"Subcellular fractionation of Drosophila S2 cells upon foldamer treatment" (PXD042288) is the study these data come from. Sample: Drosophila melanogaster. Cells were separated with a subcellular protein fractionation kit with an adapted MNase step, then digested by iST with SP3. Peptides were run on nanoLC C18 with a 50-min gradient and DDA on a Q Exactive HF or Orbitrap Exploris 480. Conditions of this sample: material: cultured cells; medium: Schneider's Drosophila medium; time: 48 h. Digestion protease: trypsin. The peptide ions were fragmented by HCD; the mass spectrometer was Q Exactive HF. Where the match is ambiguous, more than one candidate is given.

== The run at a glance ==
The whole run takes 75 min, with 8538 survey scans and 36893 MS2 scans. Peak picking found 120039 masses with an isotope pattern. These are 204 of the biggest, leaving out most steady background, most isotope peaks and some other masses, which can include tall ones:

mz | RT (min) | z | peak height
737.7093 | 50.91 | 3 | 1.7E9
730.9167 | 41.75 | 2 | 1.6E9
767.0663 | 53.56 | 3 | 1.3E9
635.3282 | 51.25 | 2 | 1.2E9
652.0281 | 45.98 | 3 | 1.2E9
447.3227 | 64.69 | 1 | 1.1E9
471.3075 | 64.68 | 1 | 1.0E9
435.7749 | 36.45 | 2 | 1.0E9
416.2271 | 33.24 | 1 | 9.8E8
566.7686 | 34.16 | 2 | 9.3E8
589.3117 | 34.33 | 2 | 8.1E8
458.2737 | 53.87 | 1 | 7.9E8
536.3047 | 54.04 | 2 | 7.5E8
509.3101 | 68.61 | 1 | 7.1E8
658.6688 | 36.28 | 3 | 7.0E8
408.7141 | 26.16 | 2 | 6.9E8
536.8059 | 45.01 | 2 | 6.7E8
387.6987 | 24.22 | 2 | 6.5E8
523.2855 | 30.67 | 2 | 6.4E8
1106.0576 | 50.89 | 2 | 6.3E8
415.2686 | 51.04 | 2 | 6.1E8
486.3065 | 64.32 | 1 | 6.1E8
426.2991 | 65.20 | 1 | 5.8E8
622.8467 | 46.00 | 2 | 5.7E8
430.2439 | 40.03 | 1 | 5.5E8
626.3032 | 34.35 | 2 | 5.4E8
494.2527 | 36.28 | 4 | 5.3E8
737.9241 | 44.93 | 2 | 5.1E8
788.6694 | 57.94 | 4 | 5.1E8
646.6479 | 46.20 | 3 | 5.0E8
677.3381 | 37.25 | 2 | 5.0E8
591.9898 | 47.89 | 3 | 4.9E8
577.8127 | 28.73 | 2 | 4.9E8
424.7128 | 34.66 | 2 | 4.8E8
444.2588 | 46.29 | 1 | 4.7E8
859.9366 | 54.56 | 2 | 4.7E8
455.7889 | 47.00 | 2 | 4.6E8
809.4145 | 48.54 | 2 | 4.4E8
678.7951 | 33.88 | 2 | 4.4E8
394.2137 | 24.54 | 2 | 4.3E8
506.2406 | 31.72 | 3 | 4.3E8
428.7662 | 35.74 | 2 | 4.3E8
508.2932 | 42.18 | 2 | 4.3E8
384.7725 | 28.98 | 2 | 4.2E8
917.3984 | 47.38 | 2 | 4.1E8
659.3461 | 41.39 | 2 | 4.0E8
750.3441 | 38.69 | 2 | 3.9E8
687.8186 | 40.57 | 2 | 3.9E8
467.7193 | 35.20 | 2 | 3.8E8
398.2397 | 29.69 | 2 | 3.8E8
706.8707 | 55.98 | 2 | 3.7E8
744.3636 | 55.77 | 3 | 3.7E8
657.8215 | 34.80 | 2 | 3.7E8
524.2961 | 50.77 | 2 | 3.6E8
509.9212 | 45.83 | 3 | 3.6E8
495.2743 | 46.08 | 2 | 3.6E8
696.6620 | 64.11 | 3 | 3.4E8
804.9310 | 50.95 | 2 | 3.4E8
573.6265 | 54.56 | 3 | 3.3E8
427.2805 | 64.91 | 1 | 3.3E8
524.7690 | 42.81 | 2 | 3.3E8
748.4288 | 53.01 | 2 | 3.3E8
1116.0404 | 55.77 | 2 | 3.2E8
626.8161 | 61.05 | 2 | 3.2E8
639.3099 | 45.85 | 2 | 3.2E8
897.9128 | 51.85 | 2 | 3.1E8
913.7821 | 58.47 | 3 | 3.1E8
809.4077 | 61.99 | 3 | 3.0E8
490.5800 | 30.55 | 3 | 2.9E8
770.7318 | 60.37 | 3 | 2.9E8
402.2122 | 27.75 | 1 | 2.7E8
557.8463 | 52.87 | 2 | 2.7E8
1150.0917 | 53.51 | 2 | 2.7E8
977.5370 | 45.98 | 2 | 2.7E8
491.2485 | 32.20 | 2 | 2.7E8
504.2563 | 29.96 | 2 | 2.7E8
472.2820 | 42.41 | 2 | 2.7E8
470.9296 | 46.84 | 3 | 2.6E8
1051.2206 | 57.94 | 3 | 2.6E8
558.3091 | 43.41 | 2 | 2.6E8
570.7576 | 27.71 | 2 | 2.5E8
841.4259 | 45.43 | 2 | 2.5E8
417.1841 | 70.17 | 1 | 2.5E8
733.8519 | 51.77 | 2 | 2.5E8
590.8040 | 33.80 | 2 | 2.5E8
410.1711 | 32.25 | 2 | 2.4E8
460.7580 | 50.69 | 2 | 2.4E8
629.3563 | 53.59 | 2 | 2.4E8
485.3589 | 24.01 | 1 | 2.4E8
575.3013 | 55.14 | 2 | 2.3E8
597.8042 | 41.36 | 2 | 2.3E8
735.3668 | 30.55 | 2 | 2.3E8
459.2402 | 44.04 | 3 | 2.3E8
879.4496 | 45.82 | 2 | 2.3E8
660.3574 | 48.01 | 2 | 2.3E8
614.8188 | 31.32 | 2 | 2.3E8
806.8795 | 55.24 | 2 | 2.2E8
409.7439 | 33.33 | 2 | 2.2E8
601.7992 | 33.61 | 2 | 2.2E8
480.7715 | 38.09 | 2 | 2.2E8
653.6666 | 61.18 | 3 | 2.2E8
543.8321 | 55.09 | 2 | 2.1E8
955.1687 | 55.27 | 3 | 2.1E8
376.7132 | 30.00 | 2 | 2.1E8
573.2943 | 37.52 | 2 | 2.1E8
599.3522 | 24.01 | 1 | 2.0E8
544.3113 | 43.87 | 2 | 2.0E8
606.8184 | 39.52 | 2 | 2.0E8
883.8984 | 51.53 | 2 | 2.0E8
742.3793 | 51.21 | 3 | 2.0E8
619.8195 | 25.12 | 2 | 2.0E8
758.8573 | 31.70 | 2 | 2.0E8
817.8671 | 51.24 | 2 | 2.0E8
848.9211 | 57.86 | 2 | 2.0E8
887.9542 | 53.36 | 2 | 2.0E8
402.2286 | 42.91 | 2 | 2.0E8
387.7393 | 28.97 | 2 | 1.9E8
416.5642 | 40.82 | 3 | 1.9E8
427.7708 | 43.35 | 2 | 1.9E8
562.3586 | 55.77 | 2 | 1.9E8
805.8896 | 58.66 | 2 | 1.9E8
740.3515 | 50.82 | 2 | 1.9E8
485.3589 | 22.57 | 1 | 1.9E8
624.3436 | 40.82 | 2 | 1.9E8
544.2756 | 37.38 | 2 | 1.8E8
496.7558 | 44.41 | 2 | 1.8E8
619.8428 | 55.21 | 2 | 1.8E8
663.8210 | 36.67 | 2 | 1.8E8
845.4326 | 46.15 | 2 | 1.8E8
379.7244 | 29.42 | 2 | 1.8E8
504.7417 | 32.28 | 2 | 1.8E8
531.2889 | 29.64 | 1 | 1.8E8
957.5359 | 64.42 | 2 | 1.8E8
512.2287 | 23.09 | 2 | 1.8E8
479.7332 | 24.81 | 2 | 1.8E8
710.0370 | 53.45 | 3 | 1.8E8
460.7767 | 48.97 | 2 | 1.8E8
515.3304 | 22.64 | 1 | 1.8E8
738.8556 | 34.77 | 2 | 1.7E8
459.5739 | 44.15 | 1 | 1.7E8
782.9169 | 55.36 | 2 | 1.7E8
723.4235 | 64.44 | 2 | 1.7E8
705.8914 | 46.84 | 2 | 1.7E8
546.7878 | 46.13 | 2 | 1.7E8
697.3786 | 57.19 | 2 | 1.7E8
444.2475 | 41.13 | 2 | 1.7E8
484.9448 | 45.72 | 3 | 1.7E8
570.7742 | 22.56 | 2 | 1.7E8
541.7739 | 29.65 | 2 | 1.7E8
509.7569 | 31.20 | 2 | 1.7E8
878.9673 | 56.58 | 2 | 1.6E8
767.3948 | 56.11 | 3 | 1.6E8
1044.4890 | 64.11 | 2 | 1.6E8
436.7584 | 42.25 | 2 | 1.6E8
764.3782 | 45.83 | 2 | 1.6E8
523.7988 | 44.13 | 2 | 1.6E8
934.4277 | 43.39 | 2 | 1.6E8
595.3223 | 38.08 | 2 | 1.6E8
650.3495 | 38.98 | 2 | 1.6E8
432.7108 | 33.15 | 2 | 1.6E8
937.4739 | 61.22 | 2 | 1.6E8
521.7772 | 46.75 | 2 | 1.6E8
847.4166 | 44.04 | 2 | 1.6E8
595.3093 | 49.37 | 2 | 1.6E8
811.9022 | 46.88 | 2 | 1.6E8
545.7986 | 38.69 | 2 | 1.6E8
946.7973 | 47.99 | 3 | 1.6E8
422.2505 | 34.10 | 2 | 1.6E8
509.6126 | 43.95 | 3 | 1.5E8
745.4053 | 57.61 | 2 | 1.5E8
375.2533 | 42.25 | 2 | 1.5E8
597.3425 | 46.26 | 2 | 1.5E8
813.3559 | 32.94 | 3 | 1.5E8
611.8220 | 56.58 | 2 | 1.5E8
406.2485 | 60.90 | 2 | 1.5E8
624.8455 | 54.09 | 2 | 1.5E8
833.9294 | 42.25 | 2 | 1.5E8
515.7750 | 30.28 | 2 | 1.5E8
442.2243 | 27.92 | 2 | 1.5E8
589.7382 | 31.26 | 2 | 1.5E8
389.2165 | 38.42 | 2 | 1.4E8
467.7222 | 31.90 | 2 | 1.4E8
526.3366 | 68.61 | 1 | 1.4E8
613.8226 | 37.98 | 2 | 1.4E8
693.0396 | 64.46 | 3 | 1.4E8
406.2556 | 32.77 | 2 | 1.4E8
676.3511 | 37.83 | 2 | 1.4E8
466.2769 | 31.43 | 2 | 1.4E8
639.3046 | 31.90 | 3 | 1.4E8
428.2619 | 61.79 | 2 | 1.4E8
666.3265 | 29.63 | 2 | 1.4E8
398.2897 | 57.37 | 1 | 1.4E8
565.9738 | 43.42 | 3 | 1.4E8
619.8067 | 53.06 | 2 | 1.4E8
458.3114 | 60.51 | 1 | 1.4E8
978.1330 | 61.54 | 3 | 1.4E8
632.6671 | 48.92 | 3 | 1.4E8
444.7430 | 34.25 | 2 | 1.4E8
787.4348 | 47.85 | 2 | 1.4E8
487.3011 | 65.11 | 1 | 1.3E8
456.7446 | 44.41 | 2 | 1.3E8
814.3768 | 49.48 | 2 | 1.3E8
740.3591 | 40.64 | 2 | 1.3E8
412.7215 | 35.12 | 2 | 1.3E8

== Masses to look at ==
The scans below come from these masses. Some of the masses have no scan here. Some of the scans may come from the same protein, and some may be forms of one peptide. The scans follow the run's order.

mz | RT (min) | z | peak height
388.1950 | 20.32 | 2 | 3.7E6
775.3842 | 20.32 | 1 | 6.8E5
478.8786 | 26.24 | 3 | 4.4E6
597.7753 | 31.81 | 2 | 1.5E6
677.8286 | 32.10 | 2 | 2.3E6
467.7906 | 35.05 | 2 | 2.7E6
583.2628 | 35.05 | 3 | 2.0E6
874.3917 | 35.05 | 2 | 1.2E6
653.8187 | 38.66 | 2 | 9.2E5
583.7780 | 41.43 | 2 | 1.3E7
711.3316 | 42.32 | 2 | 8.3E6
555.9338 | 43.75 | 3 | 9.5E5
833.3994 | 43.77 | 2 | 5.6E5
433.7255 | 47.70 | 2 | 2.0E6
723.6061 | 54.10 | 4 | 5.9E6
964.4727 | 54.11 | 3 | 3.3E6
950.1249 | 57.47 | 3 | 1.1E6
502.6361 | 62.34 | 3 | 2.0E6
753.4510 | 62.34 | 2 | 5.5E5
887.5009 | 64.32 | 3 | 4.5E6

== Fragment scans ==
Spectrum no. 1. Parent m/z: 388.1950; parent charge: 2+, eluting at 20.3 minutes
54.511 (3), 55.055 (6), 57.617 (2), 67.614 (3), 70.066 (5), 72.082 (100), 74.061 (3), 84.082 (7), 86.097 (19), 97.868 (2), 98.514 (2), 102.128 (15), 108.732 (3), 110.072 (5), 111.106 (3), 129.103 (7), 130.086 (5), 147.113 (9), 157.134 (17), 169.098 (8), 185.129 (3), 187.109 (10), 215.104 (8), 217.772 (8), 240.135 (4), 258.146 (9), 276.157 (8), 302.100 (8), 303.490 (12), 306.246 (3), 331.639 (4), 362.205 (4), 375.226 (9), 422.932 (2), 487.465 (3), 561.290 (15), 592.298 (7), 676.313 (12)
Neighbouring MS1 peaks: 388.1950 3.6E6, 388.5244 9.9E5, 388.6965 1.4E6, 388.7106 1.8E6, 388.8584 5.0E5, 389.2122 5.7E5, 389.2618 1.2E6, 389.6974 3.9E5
Proposed sequence: VDGEVEK
Assignment confidence: 99%
From: Periodic tryptophan protein 1 homolog (nclb, A1Z8D0)
Peak labels: y1 = 147.113 | y2 = 276.157 | y3 = 375.226 | y5 = 561.290 | y6 = 676.313 | b2 = 215.104 | y1-H2O = 129.103 | y1-NH3 = 130.086 | y2-H2O = 258.146 | a2 = 187.109 | internal DGE = 302.100 | V immonium = 72.082 | K-NH3 immonium = 84.082

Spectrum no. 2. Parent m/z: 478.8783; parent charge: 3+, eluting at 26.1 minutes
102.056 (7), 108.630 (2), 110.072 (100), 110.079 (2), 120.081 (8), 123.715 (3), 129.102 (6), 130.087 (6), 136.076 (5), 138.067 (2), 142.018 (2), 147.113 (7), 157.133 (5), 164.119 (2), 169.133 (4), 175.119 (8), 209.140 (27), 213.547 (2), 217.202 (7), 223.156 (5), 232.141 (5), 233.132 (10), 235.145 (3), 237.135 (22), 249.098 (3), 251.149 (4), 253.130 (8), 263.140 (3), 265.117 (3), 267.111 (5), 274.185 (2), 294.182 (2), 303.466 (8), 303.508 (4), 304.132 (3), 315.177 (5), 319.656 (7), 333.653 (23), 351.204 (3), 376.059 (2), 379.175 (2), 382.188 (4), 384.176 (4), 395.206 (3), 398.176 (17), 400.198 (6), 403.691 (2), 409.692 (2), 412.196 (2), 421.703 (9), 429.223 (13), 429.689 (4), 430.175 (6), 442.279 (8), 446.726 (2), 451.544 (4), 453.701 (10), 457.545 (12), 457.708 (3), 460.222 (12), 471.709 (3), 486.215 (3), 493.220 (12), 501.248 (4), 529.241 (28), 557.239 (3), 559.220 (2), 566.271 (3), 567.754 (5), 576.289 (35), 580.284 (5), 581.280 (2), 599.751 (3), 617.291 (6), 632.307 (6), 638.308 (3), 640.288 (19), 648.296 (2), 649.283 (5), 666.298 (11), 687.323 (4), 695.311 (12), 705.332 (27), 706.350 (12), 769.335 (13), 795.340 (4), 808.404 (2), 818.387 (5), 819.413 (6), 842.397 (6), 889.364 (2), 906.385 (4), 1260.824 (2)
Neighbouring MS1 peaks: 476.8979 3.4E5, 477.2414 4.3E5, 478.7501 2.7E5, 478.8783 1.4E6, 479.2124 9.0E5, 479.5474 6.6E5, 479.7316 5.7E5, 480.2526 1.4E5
Proposed sequence: HVYEHEFNM(+15.99)GR
Assignment confidence: 99%
From: Periodic tryptophan protein 1 homolog (nclb, A1Z8D0)
Peak labels: y1 = 175.119 | y2 = 232.141 | y3 = 379.175 | y4 = 493.220 | y5 = 640.288 | y6 = 769.335 | y7 = 906.385 | y7 2+ = 453.701 | y9 2+ = 599.751 | y10 2+ = 649.283 | b2 = 237.135 | b3 = 400.198 | b4 = 529.241 | b5 = 666.298 | b5 2+ = 333.653 | b6 = 795.340 | b6 2+ = 398.176 | b7 2+ = 471.709 | y3-CH4SO = 315.177 | y4-CH4SO = 429.223 | y5-CH4SO = 576.289 | y6-CH4SO = 705.332 | y7-CH4SO = 842.397 | y7-NH3 = 889.364 | y9-CH4SO 2+ = 567.754 | y10-CH4SO 2+ = 617.291 | b3-H2O = 382.188 | b5-H2O = 648.296 | a2 = 209.140 | a4 = 501.248 | a5 = 638.308 | p-CH4SO 3+ = 457.545 | internal VY-CO = 235.145 | internal EH-H2O = 249.098 | internal VY = 263.140 | internal EH = 267.111 | internal YEH = 430.175 | E immonium = 102.056 | H immonium = 110.072 | F immonium = 120.081 | Y immonium = 136.076

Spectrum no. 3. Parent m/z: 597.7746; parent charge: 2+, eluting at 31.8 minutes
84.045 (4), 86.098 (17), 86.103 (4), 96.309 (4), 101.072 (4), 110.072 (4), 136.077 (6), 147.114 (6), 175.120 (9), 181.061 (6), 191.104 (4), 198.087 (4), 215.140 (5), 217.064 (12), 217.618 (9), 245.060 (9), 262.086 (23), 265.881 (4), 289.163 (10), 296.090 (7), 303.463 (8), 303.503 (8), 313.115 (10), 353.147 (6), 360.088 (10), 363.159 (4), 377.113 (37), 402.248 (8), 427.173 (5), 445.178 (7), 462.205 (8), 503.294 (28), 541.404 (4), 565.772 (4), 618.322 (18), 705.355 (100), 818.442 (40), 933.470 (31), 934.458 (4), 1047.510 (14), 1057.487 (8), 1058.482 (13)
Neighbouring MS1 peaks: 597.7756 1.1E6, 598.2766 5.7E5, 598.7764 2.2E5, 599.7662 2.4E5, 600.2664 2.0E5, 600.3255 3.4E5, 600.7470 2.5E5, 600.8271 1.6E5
Proposed sequence: M(+15.99)NDISDTINR
Assignment confidence: 99%
From: LD24308p (orion, Q9W3M4)
Peak labels: y1 = 175.120 | y2 = 289.163 | y3 = 402.248 | y4 = 503.294 | y5 = 618.322 | y6 = 705.355 | y7 = 818.442 | y8 = 933.470 | y9 = 1047.510 | b2 = 262.086 | b3 = 377.113 | b2-CH4SO = 198.087 | b2-NH3 = 245.060 | b3-CH4SO = 313.115 | b3-NH3 = 360.088 | internal TI = 215.140 | L/I immonium = 86.098

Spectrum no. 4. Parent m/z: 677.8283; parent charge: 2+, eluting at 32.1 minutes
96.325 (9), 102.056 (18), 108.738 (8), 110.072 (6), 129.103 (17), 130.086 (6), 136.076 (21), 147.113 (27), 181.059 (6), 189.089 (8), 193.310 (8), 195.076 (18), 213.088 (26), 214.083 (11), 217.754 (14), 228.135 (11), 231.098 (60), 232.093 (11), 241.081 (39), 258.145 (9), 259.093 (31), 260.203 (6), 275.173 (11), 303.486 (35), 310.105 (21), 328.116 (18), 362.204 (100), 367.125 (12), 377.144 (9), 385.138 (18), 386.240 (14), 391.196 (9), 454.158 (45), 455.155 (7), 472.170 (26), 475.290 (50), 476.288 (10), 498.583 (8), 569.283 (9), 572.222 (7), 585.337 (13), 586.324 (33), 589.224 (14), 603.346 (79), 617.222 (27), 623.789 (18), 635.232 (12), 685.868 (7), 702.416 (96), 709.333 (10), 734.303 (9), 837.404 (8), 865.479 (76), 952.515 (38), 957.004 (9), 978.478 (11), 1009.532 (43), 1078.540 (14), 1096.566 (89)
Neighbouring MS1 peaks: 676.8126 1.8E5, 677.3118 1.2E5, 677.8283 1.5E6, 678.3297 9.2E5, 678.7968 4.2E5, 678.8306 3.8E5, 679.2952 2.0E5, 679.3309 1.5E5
Proposed sequence: not identified

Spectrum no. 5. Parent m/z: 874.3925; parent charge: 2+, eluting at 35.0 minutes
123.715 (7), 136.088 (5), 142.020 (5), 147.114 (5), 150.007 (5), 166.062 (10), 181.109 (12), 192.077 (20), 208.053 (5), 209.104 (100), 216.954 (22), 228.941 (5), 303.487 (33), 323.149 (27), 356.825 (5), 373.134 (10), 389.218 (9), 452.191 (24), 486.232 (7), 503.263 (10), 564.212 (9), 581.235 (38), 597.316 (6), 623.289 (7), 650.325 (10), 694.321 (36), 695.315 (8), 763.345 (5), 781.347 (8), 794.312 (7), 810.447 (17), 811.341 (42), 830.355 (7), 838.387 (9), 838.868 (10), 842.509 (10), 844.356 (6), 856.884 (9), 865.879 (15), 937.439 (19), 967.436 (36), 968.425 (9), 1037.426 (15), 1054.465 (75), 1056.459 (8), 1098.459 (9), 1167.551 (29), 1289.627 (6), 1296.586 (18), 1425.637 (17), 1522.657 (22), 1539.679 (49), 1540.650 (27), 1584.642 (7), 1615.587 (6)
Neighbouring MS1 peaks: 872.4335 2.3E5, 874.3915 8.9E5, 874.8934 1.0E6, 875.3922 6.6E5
Proposed sequence: AHNEEISGVC[+58.0055]FNNQK
Assignment confidence: 90%
From: Periodic tryptophan protein 1 homolog (nclb, A1Z8D0)
Peak labels: y1 = 147.114 | y3 = 389.218 | y4 = 503.263 | y5 = 650.325 | y6 = 811.341 | y8 = 967.436 | y9 = 1054.465 | y10 = 1167.551 | y11 = 1296.586 | y12 = 1425.637 | y13 = 1539.679 | y14 2+ = 838.868 | b2 = 209.104 | b3 = 323.149 | b4 = 452.191 | b5 = 581.235 | b6 = 694.321 | b7 = 781.347 | b9 = 937.439 | b10 = 1098.459 | y4-NH3 = 486.232 | y6-NH3 = 794.312 | y9-NH3 = 1037.426 | y13-NH3 = 1522.657 | y14-NH3 2+ = 830.355 | b5-NH3 = 564.212 | b7-H2O = 763.345 | b14-NH3 = 1584.642 | a2 = 181.109 | p-NH3 2+ = 865.879 | internal NEE = 373.134

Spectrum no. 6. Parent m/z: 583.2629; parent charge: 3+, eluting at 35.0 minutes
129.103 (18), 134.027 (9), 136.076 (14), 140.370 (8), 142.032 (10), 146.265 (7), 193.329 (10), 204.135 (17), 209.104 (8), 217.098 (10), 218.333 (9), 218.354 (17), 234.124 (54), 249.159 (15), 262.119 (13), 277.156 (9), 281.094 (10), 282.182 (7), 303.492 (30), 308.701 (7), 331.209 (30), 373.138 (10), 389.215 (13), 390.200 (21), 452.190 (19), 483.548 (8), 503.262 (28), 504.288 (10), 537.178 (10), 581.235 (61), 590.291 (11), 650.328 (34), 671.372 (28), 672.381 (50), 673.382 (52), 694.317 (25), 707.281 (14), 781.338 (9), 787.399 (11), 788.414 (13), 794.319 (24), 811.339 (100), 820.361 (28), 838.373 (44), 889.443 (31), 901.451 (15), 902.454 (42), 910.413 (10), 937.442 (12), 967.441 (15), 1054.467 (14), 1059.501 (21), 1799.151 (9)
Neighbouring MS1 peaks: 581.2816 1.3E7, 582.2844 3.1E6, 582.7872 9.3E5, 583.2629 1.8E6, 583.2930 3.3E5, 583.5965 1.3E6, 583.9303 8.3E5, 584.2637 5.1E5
Same neutral mass as scan 5, in a different charge state and at about the same time. Shared peaks include that scan's b6, b9, y3, y4, y5, y6, y8 and y9.
Proposed sequence: AHNEEISGVC[+58.0055]FNNQK
Assignment confidence: 90%
From: Periodic tryptophan protein 1 homolog (nclb, A1Z8D0)
Peak labels: y3 = 389.215 | y4 = 503.262 | y5 = 650.328 | y6 = 811.339 | y7 = 910.413 | y8 = 967.441 | y9 = 1054.467 | b2 = 209.104 | b4 = 452.190 | b5 = 581.235 | b6 = 694.317 | b8 = 838.373 | b9 = 937.442 | y1-H2O = 129.103 | y6-NH3 = 794.319 | b8-H2O = 820.361 | internal FN-CO = 234.124 | internal FN = 262.119 | internal NEE = 373.138 | internal C[+58.0055]FNN = 537.178

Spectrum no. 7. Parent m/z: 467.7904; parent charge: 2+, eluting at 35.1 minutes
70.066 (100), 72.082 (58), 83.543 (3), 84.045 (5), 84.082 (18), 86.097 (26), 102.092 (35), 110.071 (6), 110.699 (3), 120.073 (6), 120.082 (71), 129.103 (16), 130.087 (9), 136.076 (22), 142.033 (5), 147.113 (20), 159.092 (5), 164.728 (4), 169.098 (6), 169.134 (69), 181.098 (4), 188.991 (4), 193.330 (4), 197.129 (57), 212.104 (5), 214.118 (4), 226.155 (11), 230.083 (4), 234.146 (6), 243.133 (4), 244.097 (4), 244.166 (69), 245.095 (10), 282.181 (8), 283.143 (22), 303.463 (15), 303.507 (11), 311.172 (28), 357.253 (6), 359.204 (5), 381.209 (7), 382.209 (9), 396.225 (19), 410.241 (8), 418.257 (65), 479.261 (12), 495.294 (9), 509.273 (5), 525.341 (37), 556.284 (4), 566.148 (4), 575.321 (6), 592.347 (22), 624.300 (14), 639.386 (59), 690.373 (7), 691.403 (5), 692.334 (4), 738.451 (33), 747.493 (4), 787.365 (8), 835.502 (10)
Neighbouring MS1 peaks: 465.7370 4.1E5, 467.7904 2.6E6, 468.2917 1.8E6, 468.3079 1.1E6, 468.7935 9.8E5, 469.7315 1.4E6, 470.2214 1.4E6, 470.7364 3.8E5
Proposed sequence: VPVNPALPK
Assignment confidence: 99%
From: Probable aminoacyl tRNA synthase complex-interacting multifunctional protein 2 (AIMP2, Q9VUR3)
Peak labels: y1 = 147.113 | y2 = 244.166 | y3 = 357.253 | y5 = 525.341 | y6 = 639.386 | y7 = 738.451 | y8 = 835.502 | y8 2+ = 418.257 | b2 = 197.129 | b4 = 410.241 | y1-H2O = 129.103 | y1-NH3 = 130.087 | y2-H2O = 226.155 | a2 = 169.134 | internal PA = 169.098 | internal NP = 212.104 | internal VN = 214.118 | internal PAL = 282.181 | internal NPA = 283.143 | internal PVN = 311.172 | internal VNPA = 382.209 | internal NPAL = 396.225 | internal PVNPA = 479.261 | internal PVNPAL = 592.347 | P immonium = 70.066 | V immonium = 72.082 | K-NH3 immonium = 84.082 | L/I immonium = 86.097

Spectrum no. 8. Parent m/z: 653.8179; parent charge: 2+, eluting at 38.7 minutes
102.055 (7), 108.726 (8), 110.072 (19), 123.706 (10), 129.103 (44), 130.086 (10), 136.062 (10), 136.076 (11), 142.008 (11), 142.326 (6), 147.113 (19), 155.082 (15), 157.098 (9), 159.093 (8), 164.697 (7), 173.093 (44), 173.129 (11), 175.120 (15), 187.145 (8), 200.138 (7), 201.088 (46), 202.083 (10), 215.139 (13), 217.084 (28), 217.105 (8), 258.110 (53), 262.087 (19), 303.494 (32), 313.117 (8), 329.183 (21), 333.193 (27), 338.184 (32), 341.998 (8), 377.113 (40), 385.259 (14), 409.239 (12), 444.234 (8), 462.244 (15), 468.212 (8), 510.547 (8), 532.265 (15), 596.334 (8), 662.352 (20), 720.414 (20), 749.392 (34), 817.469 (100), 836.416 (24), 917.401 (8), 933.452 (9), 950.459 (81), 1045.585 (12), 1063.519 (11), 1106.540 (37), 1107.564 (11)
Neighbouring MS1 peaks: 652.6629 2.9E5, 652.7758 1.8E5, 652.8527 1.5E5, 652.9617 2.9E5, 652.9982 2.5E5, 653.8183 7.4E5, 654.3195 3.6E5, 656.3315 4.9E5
Proposed sequence: AEGVNSSSIEWK
Assignment confidence: 99%
From: Periodic tryptophan protein 1 homolog (nclb, A1Z8D0)
Peak labels: y1 = 147.113 | y2 = 333.193 | y5 = 662.352 | y6 = 749.392 | y7 = 836.416 | y8 = 950.459 | y10 = 1106.540 | b2 = 201.088 | b3 = 258.110 | y1-H2O = 129.103 | y1-NH3 = 130.086 | a2 = 173.093 | E immonium = 102.055 | W immonium = 159.093

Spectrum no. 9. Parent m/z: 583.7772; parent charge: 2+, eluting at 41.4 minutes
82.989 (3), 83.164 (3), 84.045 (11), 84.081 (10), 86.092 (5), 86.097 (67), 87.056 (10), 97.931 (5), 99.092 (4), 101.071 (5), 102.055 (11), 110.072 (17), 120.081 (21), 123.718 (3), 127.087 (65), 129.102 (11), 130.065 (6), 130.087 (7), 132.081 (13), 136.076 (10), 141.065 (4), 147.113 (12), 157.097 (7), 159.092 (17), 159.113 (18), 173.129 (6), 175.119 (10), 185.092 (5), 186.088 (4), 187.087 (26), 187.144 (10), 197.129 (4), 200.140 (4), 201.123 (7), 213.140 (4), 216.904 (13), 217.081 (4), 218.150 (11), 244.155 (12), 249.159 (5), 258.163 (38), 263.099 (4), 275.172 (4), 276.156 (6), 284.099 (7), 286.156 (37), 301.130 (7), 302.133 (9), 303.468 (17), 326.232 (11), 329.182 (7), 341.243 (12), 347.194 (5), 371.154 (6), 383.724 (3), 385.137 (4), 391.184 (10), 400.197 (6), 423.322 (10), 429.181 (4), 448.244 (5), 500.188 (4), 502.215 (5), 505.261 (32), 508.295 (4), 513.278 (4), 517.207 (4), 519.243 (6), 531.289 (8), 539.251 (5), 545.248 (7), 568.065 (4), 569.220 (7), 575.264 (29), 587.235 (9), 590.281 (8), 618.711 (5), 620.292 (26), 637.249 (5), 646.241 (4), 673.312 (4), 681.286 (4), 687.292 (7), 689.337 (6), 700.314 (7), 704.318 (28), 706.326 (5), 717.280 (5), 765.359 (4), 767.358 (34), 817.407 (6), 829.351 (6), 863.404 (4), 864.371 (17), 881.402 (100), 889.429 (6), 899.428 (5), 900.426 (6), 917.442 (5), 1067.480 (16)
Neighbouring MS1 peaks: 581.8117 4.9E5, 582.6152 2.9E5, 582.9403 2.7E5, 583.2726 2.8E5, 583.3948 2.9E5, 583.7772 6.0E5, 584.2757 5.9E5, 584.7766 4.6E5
Proposed sequence: VWNFDGTEAK
Assignment confidence: 99%
From: Periodic tryptophan protein 1 homolog (nclb, A1Z8D0)
Peak labels: y1 = 147.113 | y2 = 218.150 | y3 = 347.194 | y4 = 448.244 | y5 = 505.261 | y6 = 620.292 | y7 = 767.358 | y8 = 881.402 | y9 = 1067.480 | b2 = 286.156 | b3 = 400.197 | y1-H2O = 129.102 | y1-NH3 = 130.087 | y2-H2O = 200.140 | y2-NH3 = 201.123 | y3-H2O = 329.182 | y6-NH3 2+ = 302.133 | y8-NH3 = 864.371 | a2 = 258.163 | p-NH3 2+ = 575.264 | E-H2O immonium = 84.045 | K-NH3 immonium = 84.081 | N immonium = 87.056 | E immonium = 102.055 | F immonium = 120.081 | W immonium = 159.092

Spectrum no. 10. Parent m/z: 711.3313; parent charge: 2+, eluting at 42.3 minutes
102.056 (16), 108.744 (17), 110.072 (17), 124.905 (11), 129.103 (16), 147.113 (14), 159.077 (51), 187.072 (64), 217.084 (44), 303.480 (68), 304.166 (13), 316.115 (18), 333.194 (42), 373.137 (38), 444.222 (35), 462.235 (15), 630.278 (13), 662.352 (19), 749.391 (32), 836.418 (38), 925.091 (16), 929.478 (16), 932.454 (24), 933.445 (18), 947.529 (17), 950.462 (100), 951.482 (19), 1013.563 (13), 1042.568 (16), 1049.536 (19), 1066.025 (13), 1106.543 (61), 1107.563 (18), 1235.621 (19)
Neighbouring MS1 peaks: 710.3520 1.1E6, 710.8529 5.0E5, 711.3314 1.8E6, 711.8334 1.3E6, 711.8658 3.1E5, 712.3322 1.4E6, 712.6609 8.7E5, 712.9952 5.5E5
Against scan 8, the neutral mass is about 115.03 Da heavier. The peaks in common include scan 8's y1, y2, y5, y6, y7, y8 and y10. Shifted by that mass: that scan's b2 to 316.115 (b3 here), b3 to 373.137 (b4 here).
Proposed sequence: DAEGVNSSSIEWK
Assignment confidence: 99%
From: Periodic tryptophan protein 1 homolog (nclb, A1Z8D0)
Peak labels: y1 = 147.113 | y2 = 333.194 | y3 = 462.235 | y5 = 662.352 | y6 = 749.391 | y7 = 836.418 | y8 = 950.462 | y9 = 1049.536 | y10 = 1106.543 | b2 = 187.072 | b3 = 316.115 | b4 = 373.137 | y1-H2O = 129.103 | y3-H2O = 444.222 | y8-H2O = 932.454 | y8-NH3 = 933.445 | a2 = 159.077 | E immonium = 102.056

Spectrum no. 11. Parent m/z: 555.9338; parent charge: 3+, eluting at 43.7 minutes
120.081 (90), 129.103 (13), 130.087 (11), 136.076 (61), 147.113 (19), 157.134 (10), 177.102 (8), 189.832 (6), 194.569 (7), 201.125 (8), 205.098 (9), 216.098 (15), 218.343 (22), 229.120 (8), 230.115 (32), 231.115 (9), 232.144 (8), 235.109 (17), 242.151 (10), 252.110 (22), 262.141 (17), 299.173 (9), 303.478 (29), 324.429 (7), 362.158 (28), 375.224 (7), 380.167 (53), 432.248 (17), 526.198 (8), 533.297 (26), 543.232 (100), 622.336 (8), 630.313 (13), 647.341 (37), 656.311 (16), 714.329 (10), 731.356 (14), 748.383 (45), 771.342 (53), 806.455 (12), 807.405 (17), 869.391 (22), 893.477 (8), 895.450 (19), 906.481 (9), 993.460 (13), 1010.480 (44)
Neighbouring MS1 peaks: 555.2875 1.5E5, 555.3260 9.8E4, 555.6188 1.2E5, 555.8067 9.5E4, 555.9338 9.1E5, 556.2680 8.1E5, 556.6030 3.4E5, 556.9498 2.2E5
Proposed sequence: HNQYIDFTNTGLDK
Assignment confidence: 99%
From: LD24308p (orion, Q9W3M4)
Peak labels: y1 = 147.113 | y2 = 262.141 | y3 = 375.224 | y4 = 432.248 | y5 = 533.297 | y6 = 647.341 | y7 = 748.383 | y8 = 895.450 | y9 = 1010.480 | b2 = 252.110 | b3 = 380.167 | b4 = 543.232 | b5 = 656.311 | b6 = 771.342 | y1-H2O = 129.103 | y1-NH3 = 130.087 | y6-NH3 = 630.313 | y7-NH3 = 731.356 | y9-NH3 = 993.460 | b3-H2O = 362.158 | b4-NH3 = 526.198 | internal ID-CO = 201.125 | internal TN = 216.098 | internal ID = 229.120 | F immonium = 120.081 | Y immonium = 136.076

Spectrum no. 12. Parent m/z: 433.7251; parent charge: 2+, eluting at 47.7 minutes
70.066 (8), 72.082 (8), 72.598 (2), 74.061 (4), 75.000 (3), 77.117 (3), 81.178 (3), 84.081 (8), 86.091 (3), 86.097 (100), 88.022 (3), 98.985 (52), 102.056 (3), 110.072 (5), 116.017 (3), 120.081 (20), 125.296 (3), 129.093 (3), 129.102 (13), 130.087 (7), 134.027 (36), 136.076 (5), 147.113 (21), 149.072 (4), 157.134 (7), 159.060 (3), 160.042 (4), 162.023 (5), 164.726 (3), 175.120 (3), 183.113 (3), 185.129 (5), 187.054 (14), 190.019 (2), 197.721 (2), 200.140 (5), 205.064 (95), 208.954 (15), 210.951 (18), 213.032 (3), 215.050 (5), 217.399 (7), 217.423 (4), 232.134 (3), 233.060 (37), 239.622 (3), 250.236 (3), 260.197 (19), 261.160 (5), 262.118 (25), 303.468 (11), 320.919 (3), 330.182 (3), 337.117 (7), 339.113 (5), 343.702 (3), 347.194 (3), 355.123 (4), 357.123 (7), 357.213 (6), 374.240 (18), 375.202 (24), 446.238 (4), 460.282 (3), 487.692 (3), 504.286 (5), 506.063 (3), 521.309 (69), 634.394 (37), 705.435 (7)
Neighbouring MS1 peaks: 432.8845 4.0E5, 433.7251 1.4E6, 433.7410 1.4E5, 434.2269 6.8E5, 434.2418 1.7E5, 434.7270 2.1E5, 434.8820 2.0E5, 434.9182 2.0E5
Proposed sequence: C[+58.0055]AIFNIK
Assignment confidence: 90%
From: Periodic tryptophan protein 1 homolog (nclb, A1Z8D0)
Peak labels: y1 = 147.113 | y2 = 260.197 | y3 = 374.240 | y4 = 521.309 | y4 2+ = 261.160 | y5 = 634.394 | y6 = 705.435 | b2 = 233.060 | y1-H2O = 129.102 | y1-NH3 = 130.087 | y3-NH3 = 357.213 | y4-NH3 = 504.286 | b2-H2O = 215.050 | a1 = 134.027 | a2 = 205.064 | internal AI-CO = 157.134 | internal AI = 185.129 | internal FN = 262.118 | internal IFN = 375.202 | internal AIFN = 446.238 | K-NH3 immonium = 84.081 | L/I immonium = 86.097 | F immonium = 120.081

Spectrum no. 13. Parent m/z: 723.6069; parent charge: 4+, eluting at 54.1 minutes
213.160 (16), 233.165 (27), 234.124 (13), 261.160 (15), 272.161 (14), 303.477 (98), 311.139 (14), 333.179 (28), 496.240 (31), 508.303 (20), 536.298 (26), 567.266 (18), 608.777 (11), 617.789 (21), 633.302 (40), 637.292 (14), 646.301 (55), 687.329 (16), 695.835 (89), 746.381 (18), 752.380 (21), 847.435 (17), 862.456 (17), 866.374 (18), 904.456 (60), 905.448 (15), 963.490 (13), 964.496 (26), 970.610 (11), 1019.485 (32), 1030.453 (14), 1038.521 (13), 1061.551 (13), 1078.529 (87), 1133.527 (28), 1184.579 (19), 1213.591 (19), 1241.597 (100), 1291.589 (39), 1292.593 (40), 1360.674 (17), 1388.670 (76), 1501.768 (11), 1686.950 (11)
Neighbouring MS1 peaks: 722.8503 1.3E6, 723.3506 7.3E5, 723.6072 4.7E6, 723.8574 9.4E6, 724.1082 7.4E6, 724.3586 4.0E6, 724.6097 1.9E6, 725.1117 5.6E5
Proposed sequence: VLWHPTQTDYFIVGTNDGTLHYADK
Assignment confidence: 99%
From: Periodic tryptophan protein 1 homolog (nclb, A1Z8D0)
Peak labels: y3 = 333.179 | y4 = 496.240 | y5 = 633.302 | y6 = 746.381 | y7 = 847.435 | y8 = 904.456 | y9 = 1019.485 | y10 = 1133.527 | y10 2+ = 567.266 | y11 2+ = 617.789 | y12 = 1291.589 | y12 2+ = 646.301 | y13 2+ = 695.835 | y14 2+ = 752.380 | b2 = 213.160 | b4 = 536.298 | b7 = 862.456 | b8 = 963.490 | b9 = 1078.529 | b10 = 1241.597 | b11 = 1388.670 | b12 = 1501.768 | y11-H2O 2+ = 608.777 | y12-H2O 2+ = 637.292 | y13-NH3 2+ = 687.329 | a4 = 508.303 | a11 = 1360.674 | internal FI-CO = 233.165 | internal FI = 261.160 | internal GTL = 272.161 | internal YF = 311.139 | y12 isotope = 1292.593

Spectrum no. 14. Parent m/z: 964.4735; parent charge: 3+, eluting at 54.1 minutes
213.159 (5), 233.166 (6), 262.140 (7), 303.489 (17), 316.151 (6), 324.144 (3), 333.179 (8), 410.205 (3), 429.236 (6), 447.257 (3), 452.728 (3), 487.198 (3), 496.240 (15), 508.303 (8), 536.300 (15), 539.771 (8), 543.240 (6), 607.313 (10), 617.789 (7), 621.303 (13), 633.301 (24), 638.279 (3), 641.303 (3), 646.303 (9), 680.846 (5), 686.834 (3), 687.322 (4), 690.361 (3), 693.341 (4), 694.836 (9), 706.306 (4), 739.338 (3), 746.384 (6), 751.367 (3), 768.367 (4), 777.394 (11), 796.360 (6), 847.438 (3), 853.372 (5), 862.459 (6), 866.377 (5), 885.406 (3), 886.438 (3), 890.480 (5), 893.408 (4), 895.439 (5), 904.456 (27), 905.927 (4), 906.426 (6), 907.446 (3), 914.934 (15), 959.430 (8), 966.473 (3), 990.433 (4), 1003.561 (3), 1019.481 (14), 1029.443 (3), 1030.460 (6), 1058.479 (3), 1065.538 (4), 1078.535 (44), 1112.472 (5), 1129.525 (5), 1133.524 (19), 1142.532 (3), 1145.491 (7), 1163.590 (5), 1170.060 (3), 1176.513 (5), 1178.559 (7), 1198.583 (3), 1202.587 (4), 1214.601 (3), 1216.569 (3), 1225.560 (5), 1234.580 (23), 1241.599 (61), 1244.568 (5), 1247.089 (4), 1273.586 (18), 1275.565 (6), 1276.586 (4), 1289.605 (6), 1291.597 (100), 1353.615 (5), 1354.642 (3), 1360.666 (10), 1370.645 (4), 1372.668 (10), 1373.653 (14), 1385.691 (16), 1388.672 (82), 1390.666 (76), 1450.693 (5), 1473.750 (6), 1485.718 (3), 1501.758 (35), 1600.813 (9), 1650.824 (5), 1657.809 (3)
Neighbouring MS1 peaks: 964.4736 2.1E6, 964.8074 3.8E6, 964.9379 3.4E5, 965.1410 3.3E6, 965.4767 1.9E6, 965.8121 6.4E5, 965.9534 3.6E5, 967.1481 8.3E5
The same neutral mass as scan 13, at another charge and at about the same time. The peaks in common include that scan's y6, y7, y8, y9, y10, y11 2+, y12 and y12 2+.
Proposed sequence: VLWHPTQTDYFIVGTNDGTLHYADK
Assignment confidence: 99%
From: Periodic tryptophan protein 1 homolog (nclb, A1Z8D0)
Peak labels: y2 = 262.140 | y3 = 333.179 | y4 = 496.240 | y5 = 633.301 | y6 = 746.384 | y7 = 847.438 | y8 = 904.456 | y8 2+ = 452.728 | y9 = 1019.481 | y10 = 1133.524 | y11 = 1234.580 | y11 2+ = 617.789 | y12 = 1291.597 | y12 2+ = 646.303 | y13 = 1390.666 | y15 = 1650.824 | y16 2+ = 907.446 | y21 2+ = 1178.559 | y22 2+ = 1247.089 | b2 = 213.159 | b4 = 536.300 | b7 = 862.459 | b9 = 1078.535 | b9 2+ = 539.771 | b10 = 1241.599 | b10 2+ = 621.303 | b11 = 1388.672 | b11 2+ = 694.836 | b12 = 1501.758 | b13 = 1600.813 | b21 2+ = 1198.583 | y3-NH3 = 316.151 | y8-H2O = 886.438 | y11-H2O = 1216.569 | y12-H2O = 1273.586 | y13-H2O = 1372.668 | y13-NH3 = 1373.653 | y13-H2O 2+ = 686.834 | y13-NH3 2+ = 687.322 | y14-H2O = 1485.718 | y21-NH3 2+ = 1170.060 | b11-H2O = 1370.645 | a4 = 508.303 | a11 = 1360.666 | a12 = 1473.750 | internal WH = 324.144 | internal HYAD = 487.198 | internal PTQTD = 543.240 | internal PTQTDY = 706.306

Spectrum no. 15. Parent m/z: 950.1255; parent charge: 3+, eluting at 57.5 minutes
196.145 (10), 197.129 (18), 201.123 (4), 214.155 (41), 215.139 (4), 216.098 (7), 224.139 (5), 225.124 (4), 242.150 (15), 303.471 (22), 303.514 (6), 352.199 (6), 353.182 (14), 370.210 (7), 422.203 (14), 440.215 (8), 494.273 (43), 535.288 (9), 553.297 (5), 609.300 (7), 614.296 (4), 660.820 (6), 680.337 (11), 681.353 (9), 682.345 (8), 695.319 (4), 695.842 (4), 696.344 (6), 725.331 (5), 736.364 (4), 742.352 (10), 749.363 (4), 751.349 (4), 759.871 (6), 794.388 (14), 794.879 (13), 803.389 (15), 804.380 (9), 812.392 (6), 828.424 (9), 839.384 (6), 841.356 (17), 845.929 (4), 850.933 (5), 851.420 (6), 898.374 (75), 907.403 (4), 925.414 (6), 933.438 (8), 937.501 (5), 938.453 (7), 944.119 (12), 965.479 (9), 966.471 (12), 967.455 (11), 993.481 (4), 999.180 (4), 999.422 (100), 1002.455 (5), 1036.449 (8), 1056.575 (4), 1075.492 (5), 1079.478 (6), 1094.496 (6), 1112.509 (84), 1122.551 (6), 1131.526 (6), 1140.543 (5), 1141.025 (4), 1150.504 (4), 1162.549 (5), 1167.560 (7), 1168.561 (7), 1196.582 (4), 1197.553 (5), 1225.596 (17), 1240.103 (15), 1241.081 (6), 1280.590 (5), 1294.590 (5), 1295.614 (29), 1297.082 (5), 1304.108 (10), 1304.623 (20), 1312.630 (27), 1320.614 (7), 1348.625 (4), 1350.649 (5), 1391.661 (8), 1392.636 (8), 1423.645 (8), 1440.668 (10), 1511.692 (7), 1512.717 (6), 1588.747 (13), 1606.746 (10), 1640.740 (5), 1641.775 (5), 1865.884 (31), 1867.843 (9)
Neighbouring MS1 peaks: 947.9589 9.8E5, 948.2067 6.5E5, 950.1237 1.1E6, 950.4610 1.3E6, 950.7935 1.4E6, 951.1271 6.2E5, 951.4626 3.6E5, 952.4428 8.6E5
Proposed sequence: QIQSLEFHPQEAQSILTGC[+58.0055]ADGYVR
Assignment confidence: 90%
From: Periodic tryptophan protein 1 homolog (nclb, A1Z8D0)
Peak labels: y4 = 494.273 | y5 = 609.300 | y6 = 680.337 | y7 = 841.356 | y8 = 898.374 | y9 = 999.422 | y10 = 1112.509 | y11 = 1225.596 | y12 = 1312.630 | y13 = 1440.668 | y14 = 1511.692 | y15 = 1640.740 | y17 = 1865.884 | y17 2+ = 933.438 | y19 2+ = 1075.492 | y21 2+ = 1196.582 | y22 2+ = 1240.103 | y23 2+ = 1304.108 | b2 = 242.150 | b3 = 370.210 | b14 2+ = 812.392 | y10-H2O = 1094.496 | y12-H2O = 1294.590 | y12-NH3 = 1295.614 | y13-NH3 = 1423.645 | y20-NH3 2+ = 1131.526 | b2-H2O = 224.139 | b2-NH3 = 225.124 | b3-H2O = 352.199 | b3-NH3 = 353.182 | b4-NH3 = 440.215 | b5-NH3 = 553.297 | b6-H2O = 681.353 | b6-NH3 = 682.345 | b7-H2O = 828.424 | b8-H2O = 965.479 | b8-NH3 = 966.471 | b11-NH3 = 1320.614 | b11-NH3 2+ = 660.820 | b12-NH3 = 1391.661 | b12-H2O 2+ = 695.842 | b12-NH3 2+ = 696.344 | b13-H2O 2+ = 759.871 | b14-NH3 = 1606.746 | b14-H2O 2+ = 803.389 | b22-H2O 2+ = 1197.553 | a2 = 214.155 | p-H2O 3+ = 944.119 | internal LT-H2O = 197.129 | internal SL = 201.123 | internal LT = 215.139 | internal QS = 216.098

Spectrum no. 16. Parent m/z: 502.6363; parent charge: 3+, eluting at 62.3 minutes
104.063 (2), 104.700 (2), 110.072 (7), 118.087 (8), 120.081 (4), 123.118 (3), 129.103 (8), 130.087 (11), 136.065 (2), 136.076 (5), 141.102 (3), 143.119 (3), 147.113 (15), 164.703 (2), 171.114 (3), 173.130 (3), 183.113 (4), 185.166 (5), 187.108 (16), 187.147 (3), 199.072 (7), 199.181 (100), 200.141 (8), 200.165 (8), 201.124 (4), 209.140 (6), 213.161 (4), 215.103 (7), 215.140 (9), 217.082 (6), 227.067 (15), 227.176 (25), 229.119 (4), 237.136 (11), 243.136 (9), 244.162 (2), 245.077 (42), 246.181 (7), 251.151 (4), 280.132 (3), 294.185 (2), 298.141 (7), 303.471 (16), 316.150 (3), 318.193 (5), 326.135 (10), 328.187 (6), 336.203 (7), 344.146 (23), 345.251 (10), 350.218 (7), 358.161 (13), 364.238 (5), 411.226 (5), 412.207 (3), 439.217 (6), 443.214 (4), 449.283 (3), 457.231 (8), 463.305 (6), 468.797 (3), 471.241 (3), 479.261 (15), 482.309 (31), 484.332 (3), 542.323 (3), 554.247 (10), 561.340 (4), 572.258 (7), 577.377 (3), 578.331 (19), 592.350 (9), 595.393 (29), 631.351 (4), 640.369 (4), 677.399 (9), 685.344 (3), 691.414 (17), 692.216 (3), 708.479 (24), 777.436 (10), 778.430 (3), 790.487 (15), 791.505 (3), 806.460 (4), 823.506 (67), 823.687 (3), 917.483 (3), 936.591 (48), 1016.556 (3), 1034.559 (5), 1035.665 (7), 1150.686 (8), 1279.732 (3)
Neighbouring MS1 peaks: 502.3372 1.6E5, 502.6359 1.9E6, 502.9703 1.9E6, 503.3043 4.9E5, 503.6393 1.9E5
Proposed sequence: LIEDVLDIIHVVK
Assignment confidence: 99%
From: LD24308p (orion, Q9W3M4)
Peak labels: y1 = 147.113 | y2 = 246.181 | y3 = 345.251 | y3 2+ = 173.130 | y4 = 482.309 | y5 = 595.393 | y6 = 708.479 | y7 = 823.506 | y8 = 936.591 | y8 2+ = 468.797 | y9 = 1035.665 | y10 = 1150.686 | y11 = 1279.732 | y11 2+ = 640.369 | b2 = 227.176 | b4 = 471.241 | y1-H2O = 129.103 | y1-NH3 = 130.087 | a2 = 199.181 | internal VL-CO = 185.166 | internal DV-CO = 187.108 | internal LD-CO = 201.124 | internal HV-CO = 209.140 | internal VL = 213.161 | internal DV = 215.103 | internal IE-CO = 215.140 | internal ED-CO = 217.082 | internal ED-H2O = 227.067 | internal LD = 229.119 | internal HV = 237.136 | internal IE = 243.136 | internal ED = 245.077 | internal IH = 251.151 | internal EDV-H2O = 326.135 | internal DVL = 328.187 | internal HVV = 336.203 | internal EDV = 344.146 | internal IHV = 350.218 | internal IED = 358.161 | internal IIH = 364.238 | internal DVLD = 443.214 | internal IEDV = 457.231 | internal IIHV = 463.305 | internal DIIH = 479.261 | H immonium = 110.072

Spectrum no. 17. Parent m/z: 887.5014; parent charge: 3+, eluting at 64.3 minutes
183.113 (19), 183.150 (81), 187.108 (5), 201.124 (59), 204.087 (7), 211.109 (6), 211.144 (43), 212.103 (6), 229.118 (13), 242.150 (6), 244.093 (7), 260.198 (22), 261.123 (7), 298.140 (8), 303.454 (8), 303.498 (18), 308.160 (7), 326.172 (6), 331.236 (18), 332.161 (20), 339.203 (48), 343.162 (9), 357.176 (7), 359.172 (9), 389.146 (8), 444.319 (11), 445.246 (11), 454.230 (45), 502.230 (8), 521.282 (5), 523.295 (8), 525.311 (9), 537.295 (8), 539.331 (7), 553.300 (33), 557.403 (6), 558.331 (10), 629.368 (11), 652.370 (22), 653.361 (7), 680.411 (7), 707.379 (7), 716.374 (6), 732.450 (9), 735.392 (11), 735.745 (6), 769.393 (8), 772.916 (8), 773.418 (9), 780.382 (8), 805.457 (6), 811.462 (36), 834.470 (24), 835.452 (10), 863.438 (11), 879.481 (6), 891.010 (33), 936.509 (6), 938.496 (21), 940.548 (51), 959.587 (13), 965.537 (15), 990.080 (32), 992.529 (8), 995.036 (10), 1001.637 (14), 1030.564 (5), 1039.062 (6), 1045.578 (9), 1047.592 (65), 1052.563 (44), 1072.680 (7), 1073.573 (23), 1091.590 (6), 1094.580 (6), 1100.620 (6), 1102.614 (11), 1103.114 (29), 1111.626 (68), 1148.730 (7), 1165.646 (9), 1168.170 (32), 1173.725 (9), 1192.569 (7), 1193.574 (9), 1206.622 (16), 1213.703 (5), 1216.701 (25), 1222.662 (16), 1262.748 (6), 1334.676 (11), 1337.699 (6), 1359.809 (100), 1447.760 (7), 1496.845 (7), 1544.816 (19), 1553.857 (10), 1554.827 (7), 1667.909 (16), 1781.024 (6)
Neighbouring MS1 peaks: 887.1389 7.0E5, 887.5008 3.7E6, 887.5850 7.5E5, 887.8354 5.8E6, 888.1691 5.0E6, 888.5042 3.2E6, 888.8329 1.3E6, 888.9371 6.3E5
Proposed sequence: EVPLQDVVINGHPNFIPYALLALK
Assignment confidence: 99%
From: Probable aminoacyl tRNA synthase complex-interacting multifunctional protein 2 (AIMP2, Q9VUR3)
Peak labels: y2 = 260.198 | y3 = 331.236 | y4 = 444.319 | y5 = 557.403 | y9 = 1001.637 | y10 = 1148.730 | y11 = 1262.748 | y12 = 1359.809 | y12 2+ = 680.411 | y13 = 1496.845 | y15 = 1667.909 | y15 2+ = 834.470 | y16 = 1781.024 | y16 2+ = 891.010 | y17 2+ = 940.548 | y18 2+ = 990.080 | y19 2+ = 1047.592 | y20 2+ = 1111.626 | y21 2+ = 1168.170 | y22 2+ = 1216.701 | y22 3+ = 811.462 | b2 = 229.118 | b3 = 326.172 | b19 2+ = 1052.563 | b21 2+ = 1165.646 | y19-NH3 2+ = 1039.062 | y20-H2O 2+ = 1102.614 | y20-NH3 2+ = 1103.114 | b2-H2O = 211.109 | b3-H2O = 308.160 | b8-NH3 = 863.438 | a2 = 201.124 | internal PL-CO = 183.150 | internal PL = 211.144 | internal PN = 212.103 | internal LQ = 242.150 | internal QD = 244.093 | internal PY = 261.123 | internal PYA = 332.161 | internal PLQ = 339.203 | internal QDV = 343.162 | internal LQD = 357.176 | internal PNF = 359.172 | internal IPYA = 445.246 | internal PLQD = 454.230 | internal PLQDV = 553.300 | internal PYALL = 558.331 | internal PYALLA = 629.368 | internal PLQDVV = 652.370

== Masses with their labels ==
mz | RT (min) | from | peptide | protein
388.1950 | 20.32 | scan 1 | VDGEVEK | nclb
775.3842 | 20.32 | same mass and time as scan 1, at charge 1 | VDGEVEK | nclb
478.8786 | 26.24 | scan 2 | HVYEHEFNM(+15.99)GR | nclb
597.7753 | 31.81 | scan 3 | M(+15.99)NDISDTINR | orion
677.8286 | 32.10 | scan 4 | unlabelled | -
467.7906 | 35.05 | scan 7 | VPVNPALPK | AIMP2
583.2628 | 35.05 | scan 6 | AHNEEISGVC[+58.0055]FNNQK | nclb
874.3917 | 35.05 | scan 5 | AHNEEISGVC[+58.0055]FNNQK | nclb
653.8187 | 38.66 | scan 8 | AEGVNSSSIEWK | nclb
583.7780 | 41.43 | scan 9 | VWNFDGTEAK | nclb
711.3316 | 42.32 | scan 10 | DAEGVNSSSIEWK | nclb
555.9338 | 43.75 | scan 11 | HNQYIDFTNTGLDK | orion
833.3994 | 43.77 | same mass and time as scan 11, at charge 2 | HNQYIDFTNTGLDK | orion
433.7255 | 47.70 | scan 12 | C[+58.0055]AIFNIK | nclb
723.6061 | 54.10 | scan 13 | VLWHPTQTDYFIVGTNDGTLHYADK | nclb
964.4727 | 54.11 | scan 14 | VLWHPTQTDYFIVGTNDGTLHYADK | nclb
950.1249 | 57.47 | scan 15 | QIQSLEFHPQEAQSILTGC[+58.0055]ADGYVR | nclb
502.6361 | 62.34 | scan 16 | LIEDVLDIIHVVK | orion
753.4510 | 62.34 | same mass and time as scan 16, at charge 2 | LIEDVLDIIHVVK | orion
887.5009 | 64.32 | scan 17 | EVPLQDVVINGHPNFIPYALLALK | AIMP2

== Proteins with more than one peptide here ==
- Scans 1, 2, 5, 6, 8, 9, 10, 12, 13, 14 and 15: 9 peptides of Periodic tryptophan protein 1 homolog (nclb, A1Z8D0). These scans cover residues 279-303, 309-353, 365-379, 394-414 and 438-444 of its 459 residues.
- Scans 3, 11 and 16: 3 peptides of LD24308p (orion, Q9W3M4). These scans cover residues 27-39, 116-125 and 591-604 of its 664 residues.
- Scans 7 and 17: 2 peptides of Probable aminoacyl tRNA synthase complex-interacting multifunctional protein 2 (AIMP2, Q9VUR3). These scans cover residues 133-156 and 192-200 of its 334 residues.